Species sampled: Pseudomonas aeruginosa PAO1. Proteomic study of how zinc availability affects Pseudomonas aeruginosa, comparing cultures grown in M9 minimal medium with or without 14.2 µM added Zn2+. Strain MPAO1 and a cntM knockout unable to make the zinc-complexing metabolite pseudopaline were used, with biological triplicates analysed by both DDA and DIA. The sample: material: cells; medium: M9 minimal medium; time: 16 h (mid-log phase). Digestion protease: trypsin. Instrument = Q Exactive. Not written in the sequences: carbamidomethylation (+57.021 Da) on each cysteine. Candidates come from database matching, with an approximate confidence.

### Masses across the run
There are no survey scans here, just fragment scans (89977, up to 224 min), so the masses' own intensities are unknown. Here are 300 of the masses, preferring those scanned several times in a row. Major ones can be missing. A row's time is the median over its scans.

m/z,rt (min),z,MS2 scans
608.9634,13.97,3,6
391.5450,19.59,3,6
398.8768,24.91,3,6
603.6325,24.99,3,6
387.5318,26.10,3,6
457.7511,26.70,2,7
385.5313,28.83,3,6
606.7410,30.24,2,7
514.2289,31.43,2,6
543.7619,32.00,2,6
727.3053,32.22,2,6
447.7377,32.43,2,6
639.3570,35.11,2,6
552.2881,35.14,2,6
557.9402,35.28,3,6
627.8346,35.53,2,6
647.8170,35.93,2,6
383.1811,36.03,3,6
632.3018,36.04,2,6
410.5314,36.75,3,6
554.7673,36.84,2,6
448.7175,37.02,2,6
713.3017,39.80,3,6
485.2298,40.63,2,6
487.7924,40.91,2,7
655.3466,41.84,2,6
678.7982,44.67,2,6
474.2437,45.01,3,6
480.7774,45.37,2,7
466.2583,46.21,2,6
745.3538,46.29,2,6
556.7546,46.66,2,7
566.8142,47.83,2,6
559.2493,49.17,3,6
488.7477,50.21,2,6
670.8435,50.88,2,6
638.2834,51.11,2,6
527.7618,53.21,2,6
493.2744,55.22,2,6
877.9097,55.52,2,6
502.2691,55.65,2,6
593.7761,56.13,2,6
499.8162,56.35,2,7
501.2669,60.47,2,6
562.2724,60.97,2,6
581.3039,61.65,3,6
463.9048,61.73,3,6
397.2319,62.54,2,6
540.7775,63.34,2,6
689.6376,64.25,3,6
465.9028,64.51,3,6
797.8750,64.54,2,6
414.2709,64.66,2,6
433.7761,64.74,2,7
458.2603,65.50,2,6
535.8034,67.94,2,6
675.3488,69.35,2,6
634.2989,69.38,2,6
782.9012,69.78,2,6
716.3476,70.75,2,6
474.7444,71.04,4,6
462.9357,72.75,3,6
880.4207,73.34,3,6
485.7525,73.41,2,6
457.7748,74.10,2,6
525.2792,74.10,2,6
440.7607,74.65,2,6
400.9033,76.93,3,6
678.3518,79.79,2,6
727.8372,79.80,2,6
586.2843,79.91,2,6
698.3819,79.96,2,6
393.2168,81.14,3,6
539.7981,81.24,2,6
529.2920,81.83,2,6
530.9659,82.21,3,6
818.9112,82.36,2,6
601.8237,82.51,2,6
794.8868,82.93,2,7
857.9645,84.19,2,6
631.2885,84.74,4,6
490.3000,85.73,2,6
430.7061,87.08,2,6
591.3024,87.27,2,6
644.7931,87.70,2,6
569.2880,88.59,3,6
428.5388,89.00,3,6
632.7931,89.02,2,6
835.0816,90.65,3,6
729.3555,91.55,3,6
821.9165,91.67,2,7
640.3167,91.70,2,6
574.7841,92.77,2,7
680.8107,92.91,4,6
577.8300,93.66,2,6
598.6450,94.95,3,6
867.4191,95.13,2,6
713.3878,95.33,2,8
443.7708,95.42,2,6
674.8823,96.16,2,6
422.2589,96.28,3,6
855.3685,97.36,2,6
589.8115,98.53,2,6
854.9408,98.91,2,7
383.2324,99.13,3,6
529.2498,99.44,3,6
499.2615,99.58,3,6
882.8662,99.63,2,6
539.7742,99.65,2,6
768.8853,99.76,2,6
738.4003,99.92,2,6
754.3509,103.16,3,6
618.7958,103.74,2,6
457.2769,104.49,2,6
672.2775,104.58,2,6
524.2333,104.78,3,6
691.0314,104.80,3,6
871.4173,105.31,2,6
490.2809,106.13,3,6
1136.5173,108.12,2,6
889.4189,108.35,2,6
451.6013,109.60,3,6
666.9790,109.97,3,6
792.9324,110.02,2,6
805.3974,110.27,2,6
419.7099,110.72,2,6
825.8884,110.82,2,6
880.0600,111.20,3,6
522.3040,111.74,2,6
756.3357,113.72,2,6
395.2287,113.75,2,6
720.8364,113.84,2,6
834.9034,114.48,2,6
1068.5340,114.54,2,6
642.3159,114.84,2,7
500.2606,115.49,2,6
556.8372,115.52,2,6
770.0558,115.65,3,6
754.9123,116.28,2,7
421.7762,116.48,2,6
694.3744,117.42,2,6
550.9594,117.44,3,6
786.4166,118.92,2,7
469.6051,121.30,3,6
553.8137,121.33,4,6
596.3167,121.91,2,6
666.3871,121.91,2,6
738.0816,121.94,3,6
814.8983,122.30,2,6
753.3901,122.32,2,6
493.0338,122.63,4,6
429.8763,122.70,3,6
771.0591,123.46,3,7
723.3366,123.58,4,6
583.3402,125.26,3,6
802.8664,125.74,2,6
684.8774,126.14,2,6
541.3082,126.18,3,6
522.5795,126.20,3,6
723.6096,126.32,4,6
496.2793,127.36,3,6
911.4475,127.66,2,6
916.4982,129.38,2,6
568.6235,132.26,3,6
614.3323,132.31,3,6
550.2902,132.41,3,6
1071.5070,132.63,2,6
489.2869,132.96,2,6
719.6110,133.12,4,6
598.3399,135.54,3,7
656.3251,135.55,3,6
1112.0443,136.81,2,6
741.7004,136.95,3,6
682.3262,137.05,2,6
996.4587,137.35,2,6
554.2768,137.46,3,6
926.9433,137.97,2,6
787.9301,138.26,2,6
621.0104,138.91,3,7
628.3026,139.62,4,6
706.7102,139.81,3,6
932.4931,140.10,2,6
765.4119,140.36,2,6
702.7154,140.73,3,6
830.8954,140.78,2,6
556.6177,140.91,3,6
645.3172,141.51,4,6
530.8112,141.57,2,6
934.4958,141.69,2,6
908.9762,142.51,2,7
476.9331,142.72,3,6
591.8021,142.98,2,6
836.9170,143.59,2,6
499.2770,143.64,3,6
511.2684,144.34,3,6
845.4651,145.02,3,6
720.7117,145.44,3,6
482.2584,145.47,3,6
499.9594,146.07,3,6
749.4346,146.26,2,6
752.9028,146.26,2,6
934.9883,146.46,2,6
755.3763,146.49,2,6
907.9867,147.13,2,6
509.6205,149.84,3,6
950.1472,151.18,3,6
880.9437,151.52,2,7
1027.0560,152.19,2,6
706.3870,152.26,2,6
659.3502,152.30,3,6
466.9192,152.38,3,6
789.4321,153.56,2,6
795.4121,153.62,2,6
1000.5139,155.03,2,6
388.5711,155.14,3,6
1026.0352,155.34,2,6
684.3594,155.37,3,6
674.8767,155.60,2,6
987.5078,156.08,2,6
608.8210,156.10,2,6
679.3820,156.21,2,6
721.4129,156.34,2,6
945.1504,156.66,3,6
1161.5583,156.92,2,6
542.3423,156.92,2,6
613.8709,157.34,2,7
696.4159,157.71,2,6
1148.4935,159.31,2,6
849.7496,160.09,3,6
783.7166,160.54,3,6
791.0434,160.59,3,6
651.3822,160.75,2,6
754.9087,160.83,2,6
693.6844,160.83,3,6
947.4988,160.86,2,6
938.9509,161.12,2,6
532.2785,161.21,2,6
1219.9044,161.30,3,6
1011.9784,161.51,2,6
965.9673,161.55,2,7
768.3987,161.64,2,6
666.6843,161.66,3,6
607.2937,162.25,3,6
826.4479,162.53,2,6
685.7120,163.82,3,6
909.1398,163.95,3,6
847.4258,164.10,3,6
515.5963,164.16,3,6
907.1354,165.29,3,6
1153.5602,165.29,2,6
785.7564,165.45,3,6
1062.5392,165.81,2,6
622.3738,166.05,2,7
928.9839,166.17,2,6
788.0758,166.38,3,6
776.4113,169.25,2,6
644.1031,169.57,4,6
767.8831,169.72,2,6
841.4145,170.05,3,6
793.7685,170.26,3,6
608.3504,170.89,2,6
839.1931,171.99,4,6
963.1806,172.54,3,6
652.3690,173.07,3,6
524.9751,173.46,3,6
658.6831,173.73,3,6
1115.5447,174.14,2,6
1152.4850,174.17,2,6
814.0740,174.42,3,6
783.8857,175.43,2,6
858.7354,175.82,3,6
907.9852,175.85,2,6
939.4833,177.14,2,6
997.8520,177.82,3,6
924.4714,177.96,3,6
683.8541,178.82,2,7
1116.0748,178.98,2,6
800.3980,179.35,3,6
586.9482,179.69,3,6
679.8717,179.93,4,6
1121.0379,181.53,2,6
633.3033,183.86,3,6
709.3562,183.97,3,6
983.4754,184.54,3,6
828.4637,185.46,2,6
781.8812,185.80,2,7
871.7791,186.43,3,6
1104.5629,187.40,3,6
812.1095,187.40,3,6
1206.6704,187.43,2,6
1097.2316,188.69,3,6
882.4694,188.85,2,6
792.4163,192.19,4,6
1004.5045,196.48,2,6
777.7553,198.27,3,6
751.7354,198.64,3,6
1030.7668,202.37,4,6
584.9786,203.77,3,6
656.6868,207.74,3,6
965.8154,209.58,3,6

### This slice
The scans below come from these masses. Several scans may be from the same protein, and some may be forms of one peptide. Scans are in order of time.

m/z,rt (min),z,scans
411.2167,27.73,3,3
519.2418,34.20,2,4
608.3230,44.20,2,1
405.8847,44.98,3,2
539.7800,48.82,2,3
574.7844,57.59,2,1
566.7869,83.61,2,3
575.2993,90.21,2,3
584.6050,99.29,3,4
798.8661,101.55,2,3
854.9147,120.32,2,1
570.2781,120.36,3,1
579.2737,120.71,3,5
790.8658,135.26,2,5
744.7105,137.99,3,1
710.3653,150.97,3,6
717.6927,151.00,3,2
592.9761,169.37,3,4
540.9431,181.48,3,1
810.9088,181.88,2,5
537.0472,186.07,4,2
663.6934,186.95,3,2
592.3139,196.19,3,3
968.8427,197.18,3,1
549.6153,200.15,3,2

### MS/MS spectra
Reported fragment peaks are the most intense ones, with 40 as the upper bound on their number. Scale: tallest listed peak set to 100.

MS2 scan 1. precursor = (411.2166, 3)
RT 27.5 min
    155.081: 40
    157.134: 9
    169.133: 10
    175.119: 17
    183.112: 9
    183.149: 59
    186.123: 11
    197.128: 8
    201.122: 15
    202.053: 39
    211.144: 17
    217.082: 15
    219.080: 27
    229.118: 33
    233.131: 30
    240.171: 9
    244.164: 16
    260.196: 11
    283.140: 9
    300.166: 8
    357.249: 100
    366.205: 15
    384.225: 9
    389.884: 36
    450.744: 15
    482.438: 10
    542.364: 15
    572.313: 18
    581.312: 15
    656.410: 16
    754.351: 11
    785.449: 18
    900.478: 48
Peak assignments: 260.196 = y2 +IK, 357.249 = y3 +P, 542.364 = y5 +GK, 656.410 = y6 +N, 785.449 = y7 +E, 900.478 = y8 +D, 450.744 = y8^2, 219.080 = b2 +AM[Oxidation], 384.225 = y7-H2O^2, 155.081 = b2-CH4SO, 389.884 = precursor-CH4SO^3, 300.166 = NGK internal
Likeliest peptide: AM[Oxidation]LDENGKPIK
Confidence: 99%
From: Translation initiation factor IF-2 (infB, Q9HV55)

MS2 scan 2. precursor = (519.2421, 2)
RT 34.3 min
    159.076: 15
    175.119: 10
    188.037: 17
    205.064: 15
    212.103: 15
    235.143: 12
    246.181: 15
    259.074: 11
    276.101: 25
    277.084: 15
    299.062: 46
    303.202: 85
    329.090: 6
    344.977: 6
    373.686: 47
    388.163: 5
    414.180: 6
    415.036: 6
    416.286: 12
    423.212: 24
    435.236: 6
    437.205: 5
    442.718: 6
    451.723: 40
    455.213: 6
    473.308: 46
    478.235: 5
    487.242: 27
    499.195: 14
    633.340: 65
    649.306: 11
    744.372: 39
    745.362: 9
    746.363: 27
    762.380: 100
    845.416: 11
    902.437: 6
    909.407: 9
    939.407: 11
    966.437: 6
Peak assignments: 246.181 = y2 +VK, 303.202 = y3 +G, 416.286 = y4 +I, 473.308 = y5 +G, 633.340 = y6 +C, 762.380 = y7 +E, 455.213 = y8^2 +M[Oxidation], 966.437 = y9 +G, 276.101 = b3 +AGM[Oxidation], 744.372 = y7-H2O, 745.362 = y7-NH3, 845.416 = y8-CH4SO, 423.212 = y8-CH4SO^2, 902.437 = y9-CH4SO, 212.103 = b3-CH4SO, 487.242 = precursor-CH4SO^2, 205.064 = GM[Oxidation] internal, 259.074 = M[Oxidation]E-H2O internal, 277.084 = M[Oxidation]E internal, 388.163 = CGIG internal
Likeliest peptide: AGM[Oxidation]ECGIGVK
Confidence: 99%
From: Translation initiation factor IF-2 (infB, Q9HV55)

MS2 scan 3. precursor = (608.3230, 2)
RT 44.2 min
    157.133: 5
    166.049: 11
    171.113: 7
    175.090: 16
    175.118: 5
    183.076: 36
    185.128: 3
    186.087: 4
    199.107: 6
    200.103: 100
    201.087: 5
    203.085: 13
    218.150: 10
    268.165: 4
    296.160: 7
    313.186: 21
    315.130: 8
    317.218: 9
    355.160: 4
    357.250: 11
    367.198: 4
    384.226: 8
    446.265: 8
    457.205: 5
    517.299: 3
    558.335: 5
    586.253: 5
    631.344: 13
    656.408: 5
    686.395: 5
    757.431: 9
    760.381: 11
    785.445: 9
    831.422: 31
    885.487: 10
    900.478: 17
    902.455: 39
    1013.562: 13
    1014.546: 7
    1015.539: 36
Relative to scan 1, this peptide measures about 16.00 Da lighter. Shared peaks include that scan's y3, y6, y7 and y8. Moved by the same mass: scan 1's b2 to 203.085.
Peak assignments: 357.250 = y3 +PIK, 656.408 = y6 +NGK, 785.445 = y7 +E, 900.478 = y8 +D, 1013.562 = y9 +L, 203.085 = b2 +AM, 384.226 = y7-H2O^2, 175.090 = a2
Likeliest peptide: AMLDENGKPIK
Confidence: 95%
From: Translation initiation factor IF-2 (infB, Q9HV55)
Probable second peptide in the scan: AQLAAENAEVAK [z=2] - 200.103 = b2, 218.150 = y2, 313.186 = b3, 317.218 = y3, 517.299 = y5, 631.344 = y6, 760.381 = y7, 831.422 = y8, 902.455 = y9, 1015.539 = y10

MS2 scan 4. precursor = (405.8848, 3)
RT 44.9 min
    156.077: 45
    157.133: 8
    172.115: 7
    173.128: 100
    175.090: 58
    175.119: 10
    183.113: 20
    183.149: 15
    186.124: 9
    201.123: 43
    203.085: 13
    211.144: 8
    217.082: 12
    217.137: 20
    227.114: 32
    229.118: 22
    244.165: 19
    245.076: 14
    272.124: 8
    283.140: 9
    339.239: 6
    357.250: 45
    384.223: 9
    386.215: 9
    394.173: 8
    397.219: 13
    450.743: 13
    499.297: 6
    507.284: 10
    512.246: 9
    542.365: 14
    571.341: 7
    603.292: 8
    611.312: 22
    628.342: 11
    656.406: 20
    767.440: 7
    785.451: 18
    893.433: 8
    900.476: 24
The same neutral mass as scan 3, in a different charge state. The peaks in common include that scan's b2, y3, y6, y7 and y8.
Peak assignments: 357.250 = y3 +PIK, 542.365 = y5 +GK, 656.406 = y6 +N, 785.451 = y7 +E, 900.476 = y8 +D, 450.743 = y8^2, 507.284 = y9^2 +L, 203.085 = b2 +AM, 339.239 = y3-H2O, 767.440 = y7-H2O, 384.223 = y7-H2O^2, 175.090 = a2, 397.219 = NGKP internal
Likeliest peptide: AMLDENGKPIK
Confidence: 99%
From: Translation initiation factor IF-2 (infB, Q9HV55)

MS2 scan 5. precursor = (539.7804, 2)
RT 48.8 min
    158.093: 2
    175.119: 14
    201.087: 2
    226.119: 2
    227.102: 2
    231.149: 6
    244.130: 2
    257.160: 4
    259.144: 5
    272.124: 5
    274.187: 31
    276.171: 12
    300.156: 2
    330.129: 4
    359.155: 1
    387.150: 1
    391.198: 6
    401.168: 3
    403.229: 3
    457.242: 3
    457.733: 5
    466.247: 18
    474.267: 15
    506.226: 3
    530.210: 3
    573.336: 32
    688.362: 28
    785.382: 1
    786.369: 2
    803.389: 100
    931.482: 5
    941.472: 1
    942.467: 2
Peak assignments: 175.119 = y1 +R, 274.187 = y2 +V, 403.229 = y3 +E, 474.267 = y4 +A, 573.336 = y5 +V, 688.362 = y6 +D, 803.389 = y7 +D, 931.482 = y8 +K, 466.247 = y8^2, 276.171 = b2 +FK, 391.198 = b3 +D, 506.226 = b4 +D, 158.093 = y1-NH3, 257.160 = y2-NH3, 457.242 = y4-NH3, 785.382 = y7-H2O, 786.369 = y7-NH3, 457.733 = y8-NH3^2, 259.144 = b2-NH3, 201.087 = AE internal, 244.130 = KD internal, 300.156 = VAE internal, 330.129 = DDV internal, 359.155 = KDD internal, 401.168 = DDVA internal
Likeliest peptide: FKDDVAEVR
Confidence: 99%
From: Translation initiation factor IF-2 (infB, Q9HV55)

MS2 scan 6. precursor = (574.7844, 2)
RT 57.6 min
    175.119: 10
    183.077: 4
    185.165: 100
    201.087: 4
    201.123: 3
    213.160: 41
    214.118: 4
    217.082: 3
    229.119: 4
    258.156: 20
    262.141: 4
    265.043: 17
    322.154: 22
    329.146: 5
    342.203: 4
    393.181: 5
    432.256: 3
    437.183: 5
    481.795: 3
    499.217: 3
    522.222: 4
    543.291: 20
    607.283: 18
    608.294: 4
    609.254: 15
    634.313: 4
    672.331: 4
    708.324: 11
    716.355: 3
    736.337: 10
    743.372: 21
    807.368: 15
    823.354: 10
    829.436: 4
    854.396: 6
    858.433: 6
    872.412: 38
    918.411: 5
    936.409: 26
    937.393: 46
Peak assignments: 175.119 = y1 +R, 322.154 = y2 +M[Oxidation], 437.183 = y3 +D, 607.283 = y5 +GL, 736.337 = y6 +E, 807.368 = y7 +A, 936.409 = y8 +E, 213.160 = b2 +IV, 342.203 = b3 +E, 258.156 = y2-CH4SO, 543.291 = y5-CH4SO, 672.331 = y6-CH4SO, 743.372 = y7-CH4SO, 872.412 = y8-CH4SO, 918.411 = y8-H2O, 185.165 = a2, 183.077 = EA-H2O internal, 201.087 = EA internal, 201.123 = VE-CO internal, 229.119 = VE internal
Likeliest peptide: IVEAEGLDM[Oxidation]R
Confidence: 99%
From: Translation initiation factor IF-2 (infB, Q9HV55)
Probable second peptide in the scan: VINDVSEMDK [z=2] - 262.141 = y2, 393.181 = y3, 522.222 = y4, 609.254 = y5, 708.324 = y6, 823.354 = y7, 937.393 = y8

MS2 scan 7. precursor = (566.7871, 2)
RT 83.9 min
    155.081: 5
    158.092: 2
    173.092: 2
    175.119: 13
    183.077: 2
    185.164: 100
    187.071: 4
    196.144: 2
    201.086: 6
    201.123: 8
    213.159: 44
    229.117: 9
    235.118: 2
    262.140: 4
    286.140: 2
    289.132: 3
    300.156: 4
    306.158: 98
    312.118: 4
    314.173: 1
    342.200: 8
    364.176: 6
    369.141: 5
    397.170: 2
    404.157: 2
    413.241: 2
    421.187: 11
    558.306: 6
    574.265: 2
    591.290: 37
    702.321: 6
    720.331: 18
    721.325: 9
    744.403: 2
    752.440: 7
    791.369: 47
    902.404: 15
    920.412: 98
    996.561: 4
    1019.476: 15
Relative to scan 6, the neutral mass is about 15.99 Da lighter. Recurring here: scan 6's b2, b3 and y1. Shifted by that mass: scan 6's y2 to 306.158, y3 to 421.187, y5 to 591.290, y6 to 720.331, y7 to 791.369.
Peak assignments: 175.119 = y1 +R, 306.158 = y2 +M, 421.187 = y3 +D, 591.290 = y5 +GL, 720.331 = y6 +E, 791.369 = y7 +A, 920.412 = y8 +E, 1019.476 = y9 +V, 213.159 = b2 +IV, 342.200 = b3 +E, 413.241 = b4 +A, 158.092 = y1-NH3, 289.132 = y2-NH3, 404.157 = y3-NH3, 574.265 = y5-NH3, 702.321 = y6-H2O, 902.404 = y8-H2O, 185.164 = a2, 173.092 = EA-CO internal, 183.077 = EA-H2O internal, 187.071 = EG internal, 201.086 = EA internal, 201.123 = VE-CO internal, 229.117 = VE internal, 286.140 = GLD internal, 300.156 = VEA internal
Likeliest peptide: IVEAEGLDMR
Confidence: 99%
From: Translation initiation factor IF-2 (infB, Q9HV55)

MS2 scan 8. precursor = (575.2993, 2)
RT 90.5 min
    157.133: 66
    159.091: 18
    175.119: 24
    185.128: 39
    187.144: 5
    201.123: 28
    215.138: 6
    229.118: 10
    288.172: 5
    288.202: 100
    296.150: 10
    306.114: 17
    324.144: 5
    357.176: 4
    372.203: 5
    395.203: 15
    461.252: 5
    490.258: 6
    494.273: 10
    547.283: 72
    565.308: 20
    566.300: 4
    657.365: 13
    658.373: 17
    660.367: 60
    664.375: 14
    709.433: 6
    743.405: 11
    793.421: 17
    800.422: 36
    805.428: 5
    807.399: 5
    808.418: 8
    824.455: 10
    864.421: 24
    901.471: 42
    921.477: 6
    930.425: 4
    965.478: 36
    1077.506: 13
Peak assignments: 175.119 = y1 +R, 288.202 = y2 +L, 490.258 = y4 +SD, 547.283 = y5 +G, 660.367 = y6 +L, 807.399 = y7 +M[Oxidation], 864.421 = y8 +G, 965.478 = y9 +T, 185.128 = b2 +AL, 743.405 = y7-CH4SO, 395.203 = y7-H2O^2, 800.422 = y8-CH4SO, 901.471 = y9-CH4SO, 157.133 = a2, 566.300 = precursor-H2O^2, 187.144 = LT-CO internal, 215.138 = LT internal
Likeliest peptide: ALTGM[Oxidation]LGSDLR
Confidence: 99%
From: Translation initiation factor IF-2 (infB, Q9HV55)
Probable second peptide in the scan: DLQEVAVYGR [z=2] - 229.118 = b2, 357.176 = b3, 494.273 = y4, 565.308 = y5, 664.375 = y6, 793.421 = y7, 921.477 = y8

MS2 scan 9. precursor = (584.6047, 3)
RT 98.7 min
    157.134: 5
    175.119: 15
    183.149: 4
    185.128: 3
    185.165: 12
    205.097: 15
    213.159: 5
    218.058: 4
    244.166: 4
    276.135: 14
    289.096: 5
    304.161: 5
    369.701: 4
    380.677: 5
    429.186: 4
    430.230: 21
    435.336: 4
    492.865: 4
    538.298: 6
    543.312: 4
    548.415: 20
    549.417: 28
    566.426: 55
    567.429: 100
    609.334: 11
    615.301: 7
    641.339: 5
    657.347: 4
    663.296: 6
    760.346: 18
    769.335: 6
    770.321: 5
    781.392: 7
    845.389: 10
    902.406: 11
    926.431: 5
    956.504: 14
Peak assignments: 175.119 = y1 +R, 615.301 = y5, 845.389 = y7 +TE, 205.097 = b2 +FG, 276.135 = b3 +A, 781.392 = y7-CH4SO
Likeliest peptide: FGAIAGCMVTEGM[Oxidation]VHR
Confidence: 90%
From: Translation initiation factor IF-2 (infB, Q9HV55)

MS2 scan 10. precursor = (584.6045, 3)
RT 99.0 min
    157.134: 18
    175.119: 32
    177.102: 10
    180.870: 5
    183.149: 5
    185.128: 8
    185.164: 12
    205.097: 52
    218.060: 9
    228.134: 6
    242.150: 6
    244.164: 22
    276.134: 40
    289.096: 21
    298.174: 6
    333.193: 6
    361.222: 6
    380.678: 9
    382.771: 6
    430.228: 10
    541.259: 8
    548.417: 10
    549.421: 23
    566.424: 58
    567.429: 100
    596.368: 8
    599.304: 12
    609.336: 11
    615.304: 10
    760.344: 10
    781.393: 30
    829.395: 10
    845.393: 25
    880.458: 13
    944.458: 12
The same precursor as scan 9 and at about the same time. Shared peaks include scan 9's b2, b3, y1, y5 and y7.
Peak assignments: 175.119 = y1 +R, 615.304 = y5, 845.393 = y7 +TE, 944.458 = y8 +V, 205.097 = b2 +FG, 276.134 = b3 +A, 541.259 = y4-NH3, 781.393 = y7-CH4SO, 880.458 = y8-CH4SO, 177.102 = a2, 242.150 = GAI internal, 289.096 = AGC internal
Likeliest peptide: FGAIAGCMVTEGM[Oxidation]VHR
Confidence: 90%
From: Translation initiation factor IF-2 (infB, Q9HV55)

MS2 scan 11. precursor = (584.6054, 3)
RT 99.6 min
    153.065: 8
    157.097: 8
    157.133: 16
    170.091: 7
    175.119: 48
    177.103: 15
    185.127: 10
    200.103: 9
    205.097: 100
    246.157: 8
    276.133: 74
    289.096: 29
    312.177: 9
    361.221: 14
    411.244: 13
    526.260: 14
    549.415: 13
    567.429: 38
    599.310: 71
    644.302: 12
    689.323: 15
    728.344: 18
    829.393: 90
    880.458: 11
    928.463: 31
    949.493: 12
The same precursor as scan 9. A modification may sit on another residue here, which would move the fragments between the two sites. The peaks in common include scan 9's b2, b3 and y1.
Peak assignments: 175.119 = y1 +R, 312.177 = y2 +H, 411.244 = y3 +V, 599.310 = y5 +GM, 728.344 = y6 +E, 829.393 = y7 +T, 928.463 = y8 +V, 205.097 = b2 +FG, 276.133 = b3 +A, 177.103 = a2, 157.133 = AI-CO internal, 185.127 = AI internal, 289.096 = AGC internal
Likeliest peptide: FGAIAGCM[Oxidation]VTEGMVHR
Confidence: 99%
From: Translation initiation factor IF-2 (infB, Q9HV55)

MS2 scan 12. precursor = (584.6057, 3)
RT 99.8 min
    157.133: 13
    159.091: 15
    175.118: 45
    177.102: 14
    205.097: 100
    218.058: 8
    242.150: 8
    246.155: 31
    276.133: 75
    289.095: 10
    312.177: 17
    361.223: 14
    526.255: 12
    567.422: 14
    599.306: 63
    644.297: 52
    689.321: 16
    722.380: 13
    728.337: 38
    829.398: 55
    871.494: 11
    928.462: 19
The same precursor as scan 11 and at about the same time. The peaks in common include scan 11's b2, b3, y1, y2, y5, y7 and y8.
Peak assignments: 175.118 = y1 +R, 312.177 = y2 +H, 599.306 = y5 +GMV, 829.398 = y7 +TE, 928.462 = y8 +V, 205.097 = b2 +FG, 276.133 = b3 +A, 177.102 = a2, 218.058 = GC internal, 242.150 = GAI internal, 289.095 = AGC internal
Likeliest peptide: FGAIAGCM[Oxidation]VTEGMVHR
Confidence: 99%
From: Translation initiation factor IF-2 (infB, Q9HV55)

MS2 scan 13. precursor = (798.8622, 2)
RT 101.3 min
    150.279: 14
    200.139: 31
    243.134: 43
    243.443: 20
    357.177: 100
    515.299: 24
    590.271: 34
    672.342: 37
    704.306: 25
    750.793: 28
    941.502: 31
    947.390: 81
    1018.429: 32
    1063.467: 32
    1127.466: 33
Peak assignments: 590.271 = y5, 1127.466 = y9, 243.134 = b2 +LE, 357.177 = b3 +N, 1063.467 = y9-CH4SO
Likeliest peptide: LENIFENM[Oxidation]GQEEK
Confidence: 90%
From: Translation initiation factor IF-2 (infB, Q9HV55)

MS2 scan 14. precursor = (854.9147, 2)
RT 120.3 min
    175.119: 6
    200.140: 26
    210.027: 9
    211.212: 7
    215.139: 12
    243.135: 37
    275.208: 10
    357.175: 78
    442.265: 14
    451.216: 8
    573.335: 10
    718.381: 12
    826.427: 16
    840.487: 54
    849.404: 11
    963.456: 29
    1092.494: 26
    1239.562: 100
Compared with scan 13, the neutral mass is about 112.11 Da heavier. Shared peaks include scan 13's b2 and b3. Shifted by that mass: scan 13's y9 to 1239.562 (y10 here).
Peak assignments: 275.208 = y2 +KK, 718.381 = y6, 849.404 = y7 +M, 963.456 = y8 +N, 1092.494 = y9 +E, 1239.562 = y10 +F, 243.135 = b2 +LE, 357.175 = b3 +N, 215.139 = a2
Likeliest peptide: LENIFENMGQEEKK
Confidence: 99%
From: Translation initiation factor IF-2 (infB, Q9HV55)

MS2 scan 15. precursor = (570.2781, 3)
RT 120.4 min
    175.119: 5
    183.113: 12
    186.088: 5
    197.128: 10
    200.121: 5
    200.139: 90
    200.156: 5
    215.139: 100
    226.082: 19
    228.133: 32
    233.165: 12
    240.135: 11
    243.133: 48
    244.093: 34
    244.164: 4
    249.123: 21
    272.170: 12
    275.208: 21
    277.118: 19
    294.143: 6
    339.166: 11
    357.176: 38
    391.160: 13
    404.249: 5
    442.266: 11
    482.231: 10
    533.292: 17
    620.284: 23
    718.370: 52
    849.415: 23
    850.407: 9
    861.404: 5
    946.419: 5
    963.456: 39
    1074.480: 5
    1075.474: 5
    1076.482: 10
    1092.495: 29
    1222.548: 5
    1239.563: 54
The same neutral mass as scan 14, in a different charge state and at about the same time. Recurring here: scan 14's b2, b3, y2, y6, y7, y8, y9 and y10.
Peak assignments: 275.208 = y2 +KK, 404.249 = y3 +E, 533.292 = y4 +E, 718.370 = y6 +GQ, 849.415 = y7 +M, 963.456 = y8 +N, 482.231 = y8^2, 1092.495 = y9 +E, 1239.563 = y10 +F, 620.284 = y10^2, 243.133 = b2 +LE, 357.176 = b3 +N, 946.419 = y8-NH3, 1074.480 = y9-H2O, 1075.474 = y9-NH3, 1222.548 = y10-NH3, 339.166 = b3-H2O, 215.139 = a2, 186.088 = GQ internal, 200.139 = NI-CO internal, 226.082 = EN-H2O internal, 228.133 = NI internal, 244.093 = EN internal, 249.123 = FE-CO internal, 277.118 = FE internal, 391.160 = FEN internal
Likeliest peptide: LENIFENMGQEEKK
Confidence: 99%
From: Translation initiation factor IF-2 (infB, Q9HV55)

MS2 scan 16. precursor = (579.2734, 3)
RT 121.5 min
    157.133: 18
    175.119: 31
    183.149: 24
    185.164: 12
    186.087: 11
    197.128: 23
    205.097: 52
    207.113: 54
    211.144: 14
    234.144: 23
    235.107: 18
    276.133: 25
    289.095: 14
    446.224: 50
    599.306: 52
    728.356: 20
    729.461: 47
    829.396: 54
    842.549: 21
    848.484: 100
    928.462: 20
Compared with scan 10, this peptide measures about 15.99 Da lighter. Recurring here: that scan's b2, b3 and y1. Moved by the same mass: scan 10's y5 to 599.306, y7 to 829.396, y8 to 928.462.
Peak assignments: 175.119 = y1 +R, 599.306 = y5, 728.356 = y6 +E, 829.396 = y7 +T, 928.462 = y8 +V, 205.097 = b2 +FG, 276.133 = b3 +A, 289.095 = AGC internal
Likeliest peptide: FGAIAGCMVTEGMVHR
Confidence: 90%
From: Translation initiation factor IF-2 (infB, Q9HV55)

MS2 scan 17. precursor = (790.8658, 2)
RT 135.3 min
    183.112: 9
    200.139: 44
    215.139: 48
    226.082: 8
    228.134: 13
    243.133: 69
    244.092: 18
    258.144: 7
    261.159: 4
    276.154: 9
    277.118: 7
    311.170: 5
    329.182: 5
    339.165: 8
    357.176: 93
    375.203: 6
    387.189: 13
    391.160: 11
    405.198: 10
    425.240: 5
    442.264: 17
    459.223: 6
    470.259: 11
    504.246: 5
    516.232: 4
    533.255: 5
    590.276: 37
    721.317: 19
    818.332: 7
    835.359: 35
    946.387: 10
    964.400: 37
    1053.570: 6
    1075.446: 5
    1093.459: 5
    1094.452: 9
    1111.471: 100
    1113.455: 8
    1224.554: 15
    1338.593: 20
Against scan 13, the neutral mass is about 15.99 Da lighter. The peaks in common include that scan's b2, b3 and y5. Moved by the same mass: scan 13's y9 to 1111.471.
Peak assignments: 276.154 = y2 +EK, 405.198 = y3 +E, 533.255 = y4 +Q, 590.276 = y5 +G, 721.317 = y6 +M, 835.359 = y7 +N, 964.400 = y8 +E, 1111.471 = y9 +F, 1224.554 = y10 +I, 1338.593 = y11 +N, 243.133 = b2 +LE, 357.176 = b3 +N, 470.259 = b4 +I, 258.144 = y2-H2O, 387.189 = y3-H2O, 516.232 = y4-NH3, 818.332 = y7-NH3, 946.387 = y8-H2O, 1093.459 = y9-H2O, 1094.452 = y9-NH3, 339.165 = b3-H2O, 215.139 = a2, 329.182 = a3, 442.264 = a4, 200.139 = NI-CO internal, 226.082 = EN-H2O internal, 228.134 = NI internal, 244.092 = EN internal, 261.159 = IF internal, 277.118 = FE internal, 375.203 = NIF internal, 391.160 = FEN internal, 504.246 = ENIF internal
Likeliest peptide: LENIFENMGQEEK
Confidence: 99%
From: Translation initiation factor IF-2 (infB, Q9HV55)

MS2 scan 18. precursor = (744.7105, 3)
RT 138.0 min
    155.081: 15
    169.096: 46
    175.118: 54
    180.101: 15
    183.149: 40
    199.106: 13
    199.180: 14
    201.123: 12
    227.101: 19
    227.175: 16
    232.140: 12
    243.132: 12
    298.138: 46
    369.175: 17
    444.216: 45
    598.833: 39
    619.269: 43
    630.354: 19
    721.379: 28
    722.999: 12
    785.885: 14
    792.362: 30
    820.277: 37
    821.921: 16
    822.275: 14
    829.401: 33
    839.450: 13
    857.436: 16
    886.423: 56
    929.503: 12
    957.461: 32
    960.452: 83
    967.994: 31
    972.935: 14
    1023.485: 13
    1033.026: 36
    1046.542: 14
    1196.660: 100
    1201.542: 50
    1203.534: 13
Peak assignments: 175.118 = y1 +R, 232.140 = y2 +G, 630.354 = y6, 929.503 = y9 +GLE, 1196.660 = y12 +PGL, 598.833 = y12^2, 839.450 = y17^2, 967.994 = y20^2 +AAD, 169.096 = b2 +AP, 298.138 = b3 +E, 369.175 = b4 +A
Likeliest peptide: APEAADSVASHPGLGLEGLVEGR
Confidence: 90%
From: Probable cation-transporting P-type ATPase (PA1549, Q9I3G8)

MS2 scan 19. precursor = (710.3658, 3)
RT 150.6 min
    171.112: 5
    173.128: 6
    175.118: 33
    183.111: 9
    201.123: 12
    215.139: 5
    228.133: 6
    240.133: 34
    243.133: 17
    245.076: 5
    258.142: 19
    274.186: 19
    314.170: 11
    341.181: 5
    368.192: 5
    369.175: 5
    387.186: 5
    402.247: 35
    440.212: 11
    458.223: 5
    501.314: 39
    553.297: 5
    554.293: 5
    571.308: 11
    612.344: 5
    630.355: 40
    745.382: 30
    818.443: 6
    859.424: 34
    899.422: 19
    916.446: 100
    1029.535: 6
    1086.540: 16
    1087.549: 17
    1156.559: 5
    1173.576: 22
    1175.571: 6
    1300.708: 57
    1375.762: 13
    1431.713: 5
Peak assignments: 175.118 = y1 +R, 274.186 = y2 +V, 402.247 = y3 +Q, 501.314 = y4 +V, 630.355 = y5 +E, 745.382 = y6 +D, 859.424 = y7 +N, 916.446 = y8 +G, 1029.535 = y9 +L, 1086.540 = y10 +G, 1173.576 = y11 +S, 258.142 = b3 +GSL, 387.186 = b4 +E, 458.223 = b5 +A, 571.308 = b6 +L, 612.344 = y5-H2O, 899.422 = y8-NH3, 1156.559 = y11-NH3, 240.133 = b3-H2O, 369.175 = b4-H2O, 440.212 = b5-H2O, 553.297 = b6-H2O, 171.112 = GL internal, 173.128 = SL-CO internal, 183.111 = SL-H2O internal, 201.123 = SL internal, 215.139 = LE-CO internal, 228.133 = VQ internal, 243.133 = LE internal, 245.076 = DE internal, 314.170 = LEA internal, 1087.549 = y10 13C
Likeliest peptide: GSLEALQGSLSGLGNDEVQVR
Confidence: 99%
From: Translation initiation factor IF-2 (infB, Q9HV55)

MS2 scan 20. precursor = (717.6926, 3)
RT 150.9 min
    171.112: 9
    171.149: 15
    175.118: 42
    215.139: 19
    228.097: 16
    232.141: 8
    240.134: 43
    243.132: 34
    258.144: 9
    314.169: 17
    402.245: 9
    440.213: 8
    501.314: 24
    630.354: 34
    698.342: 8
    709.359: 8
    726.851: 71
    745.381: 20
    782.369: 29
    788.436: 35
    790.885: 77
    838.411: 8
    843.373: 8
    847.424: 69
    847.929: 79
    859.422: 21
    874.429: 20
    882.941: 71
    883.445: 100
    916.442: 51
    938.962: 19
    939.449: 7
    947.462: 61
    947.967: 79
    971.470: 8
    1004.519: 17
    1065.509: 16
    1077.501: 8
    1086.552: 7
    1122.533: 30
Peak assignments: no ion series assigned
Likeliest peptide: no reliable match

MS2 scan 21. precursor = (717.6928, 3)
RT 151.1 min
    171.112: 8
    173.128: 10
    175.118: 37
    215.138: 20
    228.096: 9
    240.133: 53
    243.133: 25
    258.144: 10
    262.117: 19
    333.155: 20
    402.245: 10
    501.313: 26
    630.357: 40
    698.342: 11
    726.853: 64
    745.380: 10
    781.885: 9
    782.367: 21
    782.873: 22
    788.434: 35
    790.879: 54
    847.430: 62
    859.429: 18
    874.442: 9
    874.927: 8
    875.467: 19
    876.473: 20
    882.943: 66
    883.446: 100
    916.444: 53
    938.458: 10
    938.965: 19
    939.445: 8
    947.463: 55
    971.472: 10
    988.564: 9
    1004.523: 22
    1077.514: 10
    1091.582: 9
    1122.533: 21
Peak assignments: no ion series assigned
Likeliest peptide: not identified

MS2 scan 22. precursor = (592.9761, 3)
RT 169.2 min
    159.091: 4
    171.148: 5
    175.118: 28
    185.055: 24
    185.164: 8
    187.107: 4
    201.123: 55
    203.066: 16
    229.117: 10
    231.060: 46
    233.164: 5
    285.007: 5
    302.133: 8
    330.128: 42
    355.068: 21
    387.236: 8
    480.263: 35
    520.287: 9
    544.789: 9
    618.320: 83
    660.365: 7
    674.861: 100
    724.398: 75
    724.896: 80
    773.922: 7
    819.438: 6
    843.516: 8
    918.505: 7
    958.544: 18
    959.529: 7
Peak assignments: 175.118 = y1 +R, 387.236 = y6^2, 959.529 = y8 +GE, 480.263 = y8^2, 544.789 = y9^2 +E, 618.320 = y10^2 +F, 674.861 = y11^2 +I, 724.398 = y12^2 +V, 773.922 = y13^2 +V, 231.060 = b2 +DD, 330.128 = b3 +V, 203.066 = a2, 302.133 = a3, 201.123 = SL internal, 724.896 = y12^2 13C
Likeliest peptide: DDVVIFEGELESLRR
Confidence: 99%
From: Translation initiation factor IF-2 (infB, Q9HV55)

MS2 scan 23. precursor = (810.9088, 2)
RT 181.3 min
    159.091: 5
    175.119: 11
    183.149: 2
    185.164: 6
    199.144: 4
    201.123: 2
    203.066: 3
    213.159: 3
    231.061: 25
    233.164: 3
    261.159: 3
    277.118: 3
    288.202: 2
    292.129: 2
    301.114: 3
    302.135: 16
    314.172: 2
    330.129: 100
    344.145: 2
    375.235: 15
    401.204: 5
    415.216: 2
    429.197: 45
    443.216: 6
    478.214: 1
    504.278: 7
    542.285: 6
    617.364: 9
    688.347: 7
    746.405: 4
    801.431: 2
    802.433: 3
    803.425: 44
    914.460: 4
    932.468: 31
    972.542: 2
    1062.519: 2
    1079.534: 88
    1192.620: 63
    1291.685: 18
Compared with scan 22, the neutral mass is about 156.10 Da lighter. Shared peaks include that scan's b2, b3 and y1. Shifted by that mass: scan 22's y8 to 803.425 (y7 here).
Peak assignments: 175.119 = y1 +R, 288.202 = y2 +L, 375.235 = y3 +S, 504.278 = y4 +E, 617.364 = y5 +L, 746.405 = y6 +E, 803.425 = y7 +G, 932.468 = y8 +E, 1079.534 = y9 +F, 1192.620 = y10 +I, 1291.685 = y11 +V, 231.061 = b2 +DD, 330.129 = b3 +V, 429.197 = b4 +V, 542.285 = b5 +I, 914.460 = y8-H2O, 1062.519 = y9-NH3, 203.066 = a2, 302.135 = a3, 401.204 = a4, 185.164 = VI-CO internal, 199.144 = VV internal, 201.123 = SL internal, 213.159 = VI internal, 233.164 = IF-CO internal, 261.159 = IF internal, 277.118 = FE internal, 314.172 = DVV internal
Likeliest peptide: DDVVIFEGELESLR
Confidence: 99%
From: Translation initiation factor IF-2 (infB, Q9HV55)

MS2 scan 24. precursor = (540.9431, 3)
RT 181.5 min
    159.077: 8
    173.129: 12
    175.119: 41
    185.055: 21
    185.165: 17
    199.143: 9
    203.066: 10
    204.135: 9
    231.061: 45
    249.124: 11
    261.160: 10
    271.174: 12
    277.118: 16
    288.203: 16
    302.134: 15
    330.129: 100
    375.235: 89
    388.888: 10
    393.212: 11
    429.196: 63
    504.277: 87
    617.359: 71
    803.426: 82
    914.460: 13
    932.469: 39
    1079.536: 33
The same neutral mass as scan 23, at another charge and at about the same time. Shared peaks include scan 23's y1, y2, y3, y4, y5, y7, y8 and y9.
Peak assignments: 175.119 = y1 +R, 288.203 = y2 +L, 375.235 = y3 +S, 504.277 = y4 +E, 617.359 = y5 +L, 803.426 = y7 +GE, 932.469 = y8 +E, 1079.536 = y9 +F, 231.061 = b2 +DD, 330.129 = b3 +V, 429.196 = b4 +V, 271.174 = y2-NH3, 393.212 = y7-H2O^2, 914.460 = y8-H2O, 203.066 = a2, 302.134 = a3, 199.143 = VV internal, 249.124 = FE-CO internal, 261.160 = IF internal, 277.118 = FE internal
Likeliest peptide: DDVVIFEGELESLR
Confidence: 99%
From: Translation initiation factor IF-2 (infB, Q9HV55)

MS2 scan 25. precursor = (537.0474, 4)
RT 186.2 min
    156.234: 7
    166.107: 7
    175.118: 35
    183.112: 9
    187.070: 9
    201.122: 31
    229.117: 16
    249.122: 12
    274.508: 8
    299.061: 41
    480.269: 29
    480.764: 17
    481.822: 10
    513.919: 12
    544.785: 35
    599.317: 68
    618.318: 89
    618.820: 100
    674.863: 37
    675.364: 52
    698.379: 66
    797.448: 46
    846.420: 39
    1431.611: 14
Against scan 22, this peptide measures about 368.25 Da heavier. Recurring here: that scan's y1, y8^2, y9^2, y10^2 and y11^2. Shifted by that mass: that scan's b2 to 599.317 (b5 here), b3 to 698.379 (b6 here).
Peak assignments: 175.118 = y1 +R, 480.269 = y8^2, 544.785 = y9^2 +E, 618.318 = y10^2 +F, 674.863 = y11^2 +I, 599.317 = b5, 698.379 = b6 +V, 797.448 = b7 +V, 183.112 = SL-H2O internal, 187.070 = EG internal, 201.122 = SL internal, 618.820 = y10^2 13C, 675.364 = y11^2 13C
Likeliest peptide: VLRDDVVIFEGELESLRR
Confidence: 90%
From: Translation initiation factor IF-2 (infB, Q9HV55)

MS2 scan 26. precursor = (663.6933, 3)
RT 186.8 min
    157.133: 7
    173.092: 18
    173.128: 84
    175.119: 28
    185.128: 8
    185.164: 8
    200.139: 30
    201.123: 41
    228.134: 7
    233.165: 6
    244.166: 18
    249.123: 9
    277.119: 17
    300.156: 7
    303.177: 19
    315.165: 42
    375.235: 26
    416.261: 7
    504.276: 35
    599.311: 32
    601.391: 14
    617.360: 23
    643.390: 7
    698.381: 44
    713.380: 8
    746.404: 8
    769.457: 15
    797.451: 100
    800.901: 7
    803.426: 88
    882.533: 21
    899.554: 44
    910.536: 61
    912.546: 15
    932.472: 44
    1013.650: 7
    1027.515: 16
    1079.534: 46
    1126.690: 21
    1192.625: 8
Relative to scan 25, this peptide measures about 156.10 Da lighter. Shared peaks include scan 25's b5, b6, b7 and y1.
Peak assignments: 175.119 = y1 +R, 375.235 = y3 +SL, 504.276 = y4 +E, 617.360 = y5 +L, 746.404 = y6 +E, 803.426 = y7 +G, 932.472 = y8 +E, 1079.534 = y9 +F, 1192.625 = y10 +I, 599.311 = b5, 698.381 = b6 +V, 797.451 = b7 +V, 910.536 = b8 +I, 185.164 = a2, 769.457 = a7, 173.128 = SL-CO internal, 201.123 = SL internal, 249.123 = FE-CO internal, 277.119 = FE internal, 300.156 = GEL internal
Likeliest peptide: VLRDDVVIFEGELESLR
Confidence: 99%
From: Translation initiation factor IF-2 (infB, Q9HV55)

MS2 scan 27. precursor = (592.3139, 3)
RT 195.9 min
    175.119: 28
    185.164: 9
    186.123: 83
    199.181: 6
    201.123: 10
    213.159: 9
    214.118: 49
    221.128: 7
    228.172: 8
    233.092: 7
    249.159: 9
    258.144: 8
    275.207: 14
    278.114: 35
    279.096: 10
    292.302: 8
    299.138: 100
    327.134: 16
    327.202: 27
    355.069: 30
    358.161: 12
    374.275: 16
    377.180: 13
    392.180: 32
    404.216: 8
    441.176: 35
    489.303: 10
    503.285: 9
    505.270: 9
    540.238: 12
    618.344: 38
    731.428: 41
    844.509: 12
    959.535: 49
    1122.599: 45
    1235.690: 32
Peak assignments: 275.207 = y2 +KK, 374.275 = y3 +V, 489.303 = y4 +D, 618.344 = y5 +E, 731.428 = y6 +I, 844.509 = y7 +I, 959.535 = y8 +D, 1122.599 = y9 +Y, 1235.690 = y10 +I, 327.134 = b2 +YY, 441.176 = b3 +N, 540.238 = b4 +V, 299.138 = a2, 185.164 = VI-CO internal, 186.123 = NV-CO internal, 213.159 = VI internal, 214.118 = NV internal, 278.114 = YN internal, 279.096 = YD internal, 327.202 = NVI internal, 358.161 = IED internal, 377.180 = YNV internal, 392.180 = IYD internal
Likeliest peptide: YYNVIYDIIEDVKK
Confidence: 99%
From: Translation initiation factor IF-2 (infB, Q9HV55)

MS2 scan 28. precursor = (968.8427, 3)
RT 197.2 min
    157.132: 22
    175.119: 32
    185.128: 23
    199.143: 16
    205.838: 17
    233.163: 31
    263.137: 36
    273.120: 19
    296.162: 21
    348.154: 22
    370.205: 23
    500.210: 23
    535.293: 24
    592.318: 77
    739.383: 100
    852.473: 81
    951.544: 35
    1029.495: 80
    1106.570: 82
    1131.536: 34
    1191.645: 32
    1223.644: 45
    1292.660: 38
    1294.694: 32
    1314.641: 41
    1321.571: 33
Peak assignments: 175.119 = y1 +R, 535.293 = y4 +FNV, 592.318 = y5 +G, 739.383 = y6 +F, 852.473 = y7 +L, 951.544 = y8 +V, 1223.644 = y11 +SNA, 1294.694 = y12 +A, 199.143 = b2 +VV, 370.205 = b5 +GGG, 157.132 = LA-CO internal, 185.128 = LA internal, 273.120 = ASN internal
Likeliest peptide: VVGGGVGGITESDANLALASNAVLFGFNVR
Confidence: 90%
From: Translation initiation factor IF-2 (infB, Q9HV55)

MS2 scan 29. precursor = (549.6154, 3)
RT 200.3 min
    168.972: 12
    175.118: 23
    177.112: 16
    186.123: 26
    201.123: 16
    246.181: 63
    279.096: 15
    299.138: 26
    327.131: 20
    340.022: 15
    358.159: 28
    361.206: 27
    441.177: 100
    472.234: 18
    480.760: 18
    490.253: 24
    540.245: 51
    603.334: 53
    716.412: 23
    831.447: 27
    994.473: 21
Compared with scan 27, this peptide measures about 128.10 Da lighter. Shared peaks include scan 27's b2, b3 and b4. Moved by the same mass: that scan's y3 to 246.181 (y2 here), y4 to 361.206 (y3 here), y5 to 490.253 (y4 here), y6 to 603.334 (y5 here), y7 to 716.412 (y6 here).
Peak assignments: 246.181 = y2 +VK, 361.206 = y3 +D, 490.253 = y4 +E, 603.334 = y5 +I, 716.412 = y6 +I, 831.447 = y7 +D, 327.131 = b2 +YY, 441.177 = b3 +N, 540.245 = b4 +V, 472.234 = y4-H2O, 299.138 = a2, 279.096 = YD internal, 358.159 = IED internal
Likeliest peptide: YYNVIYDIIEDVK
Confidence: 99%
From: Translation initiation factor IF-2 (infB, Q9HV55)

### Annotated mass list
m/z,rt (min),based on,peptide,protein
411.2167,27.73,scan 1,AM[Oxidation]LDENGKPIK,infB
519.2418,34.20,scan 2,AGM[Oxidation]ECGIGVK,infB
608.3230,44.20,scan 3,AMLDENGKPIK,infB
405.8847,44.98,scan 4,AMLDENGKPIK,infB
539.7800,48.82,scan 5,FKDDVAEVR,infB
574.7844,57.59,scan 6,IVEAEGLDM[Oxidation]R,infB
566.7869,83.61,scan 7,IVEAEGLDMR,infB
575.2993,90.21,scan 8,ALTGM[Oxidation]LGSDLR,infB
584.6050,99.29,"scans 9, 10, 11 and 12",FGAIAGCM[Oxidation]VTEGMVHR,infB
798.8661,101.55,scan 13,LENIFENM[Oxidation]GQEEK,infB
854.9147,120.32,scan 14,LENIFENMGQEEKK,infB
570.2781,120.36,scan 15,LENIFENMGQEEKK,infB
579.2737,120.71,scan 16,FGAIAGCMVTEGMVHR,infB
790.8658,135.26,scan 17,LENIFENMGQEEK,infB
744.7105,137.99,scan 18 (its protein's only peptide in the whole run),APEAADSVASHPGLGLEGLVEGR,Probable cation-transporting P-type ATPase (Q9I3G8) (rests on one peptide)
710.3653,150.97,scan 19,GSLEALQGSLSGLGNDEVQVR,infB
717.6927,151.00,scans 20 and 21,unknown,-
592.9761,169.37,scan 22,DDVVIFEGELESLRR,infB
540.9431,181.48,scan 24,DDVVIFEGELESLR,infB
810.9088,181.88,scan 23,DDVVIFEGELESLR,infB
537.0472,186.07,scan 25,VLRDDVVIFEGELESLRR,infB
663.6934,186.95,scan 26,VLRDDVVIFEGELESLR,infB
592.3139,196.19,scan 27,YYNVIYDIIEDVKK,infB
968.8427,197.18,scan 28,VVGGGVGGITESDANLALASNAVLFGFNVR,infB
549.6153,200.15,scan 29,YYNVIYDIIEDVK,infB

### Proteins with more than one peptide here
- Scans 1, 2, 3, 4, 5, 6, 7, 8, 9, 10, 11, 12, 13, 14, 15, 16, 17, 19, 22, 23, 24, 25, 26, 27, 28 and 29: 16 peptides of Translation initiation factor IF-2 (infB, Q9HV55). These scans cover residues 559-569, 625-638, 650-700, 708-742, 760-775 and 781-817 of its 840 residues.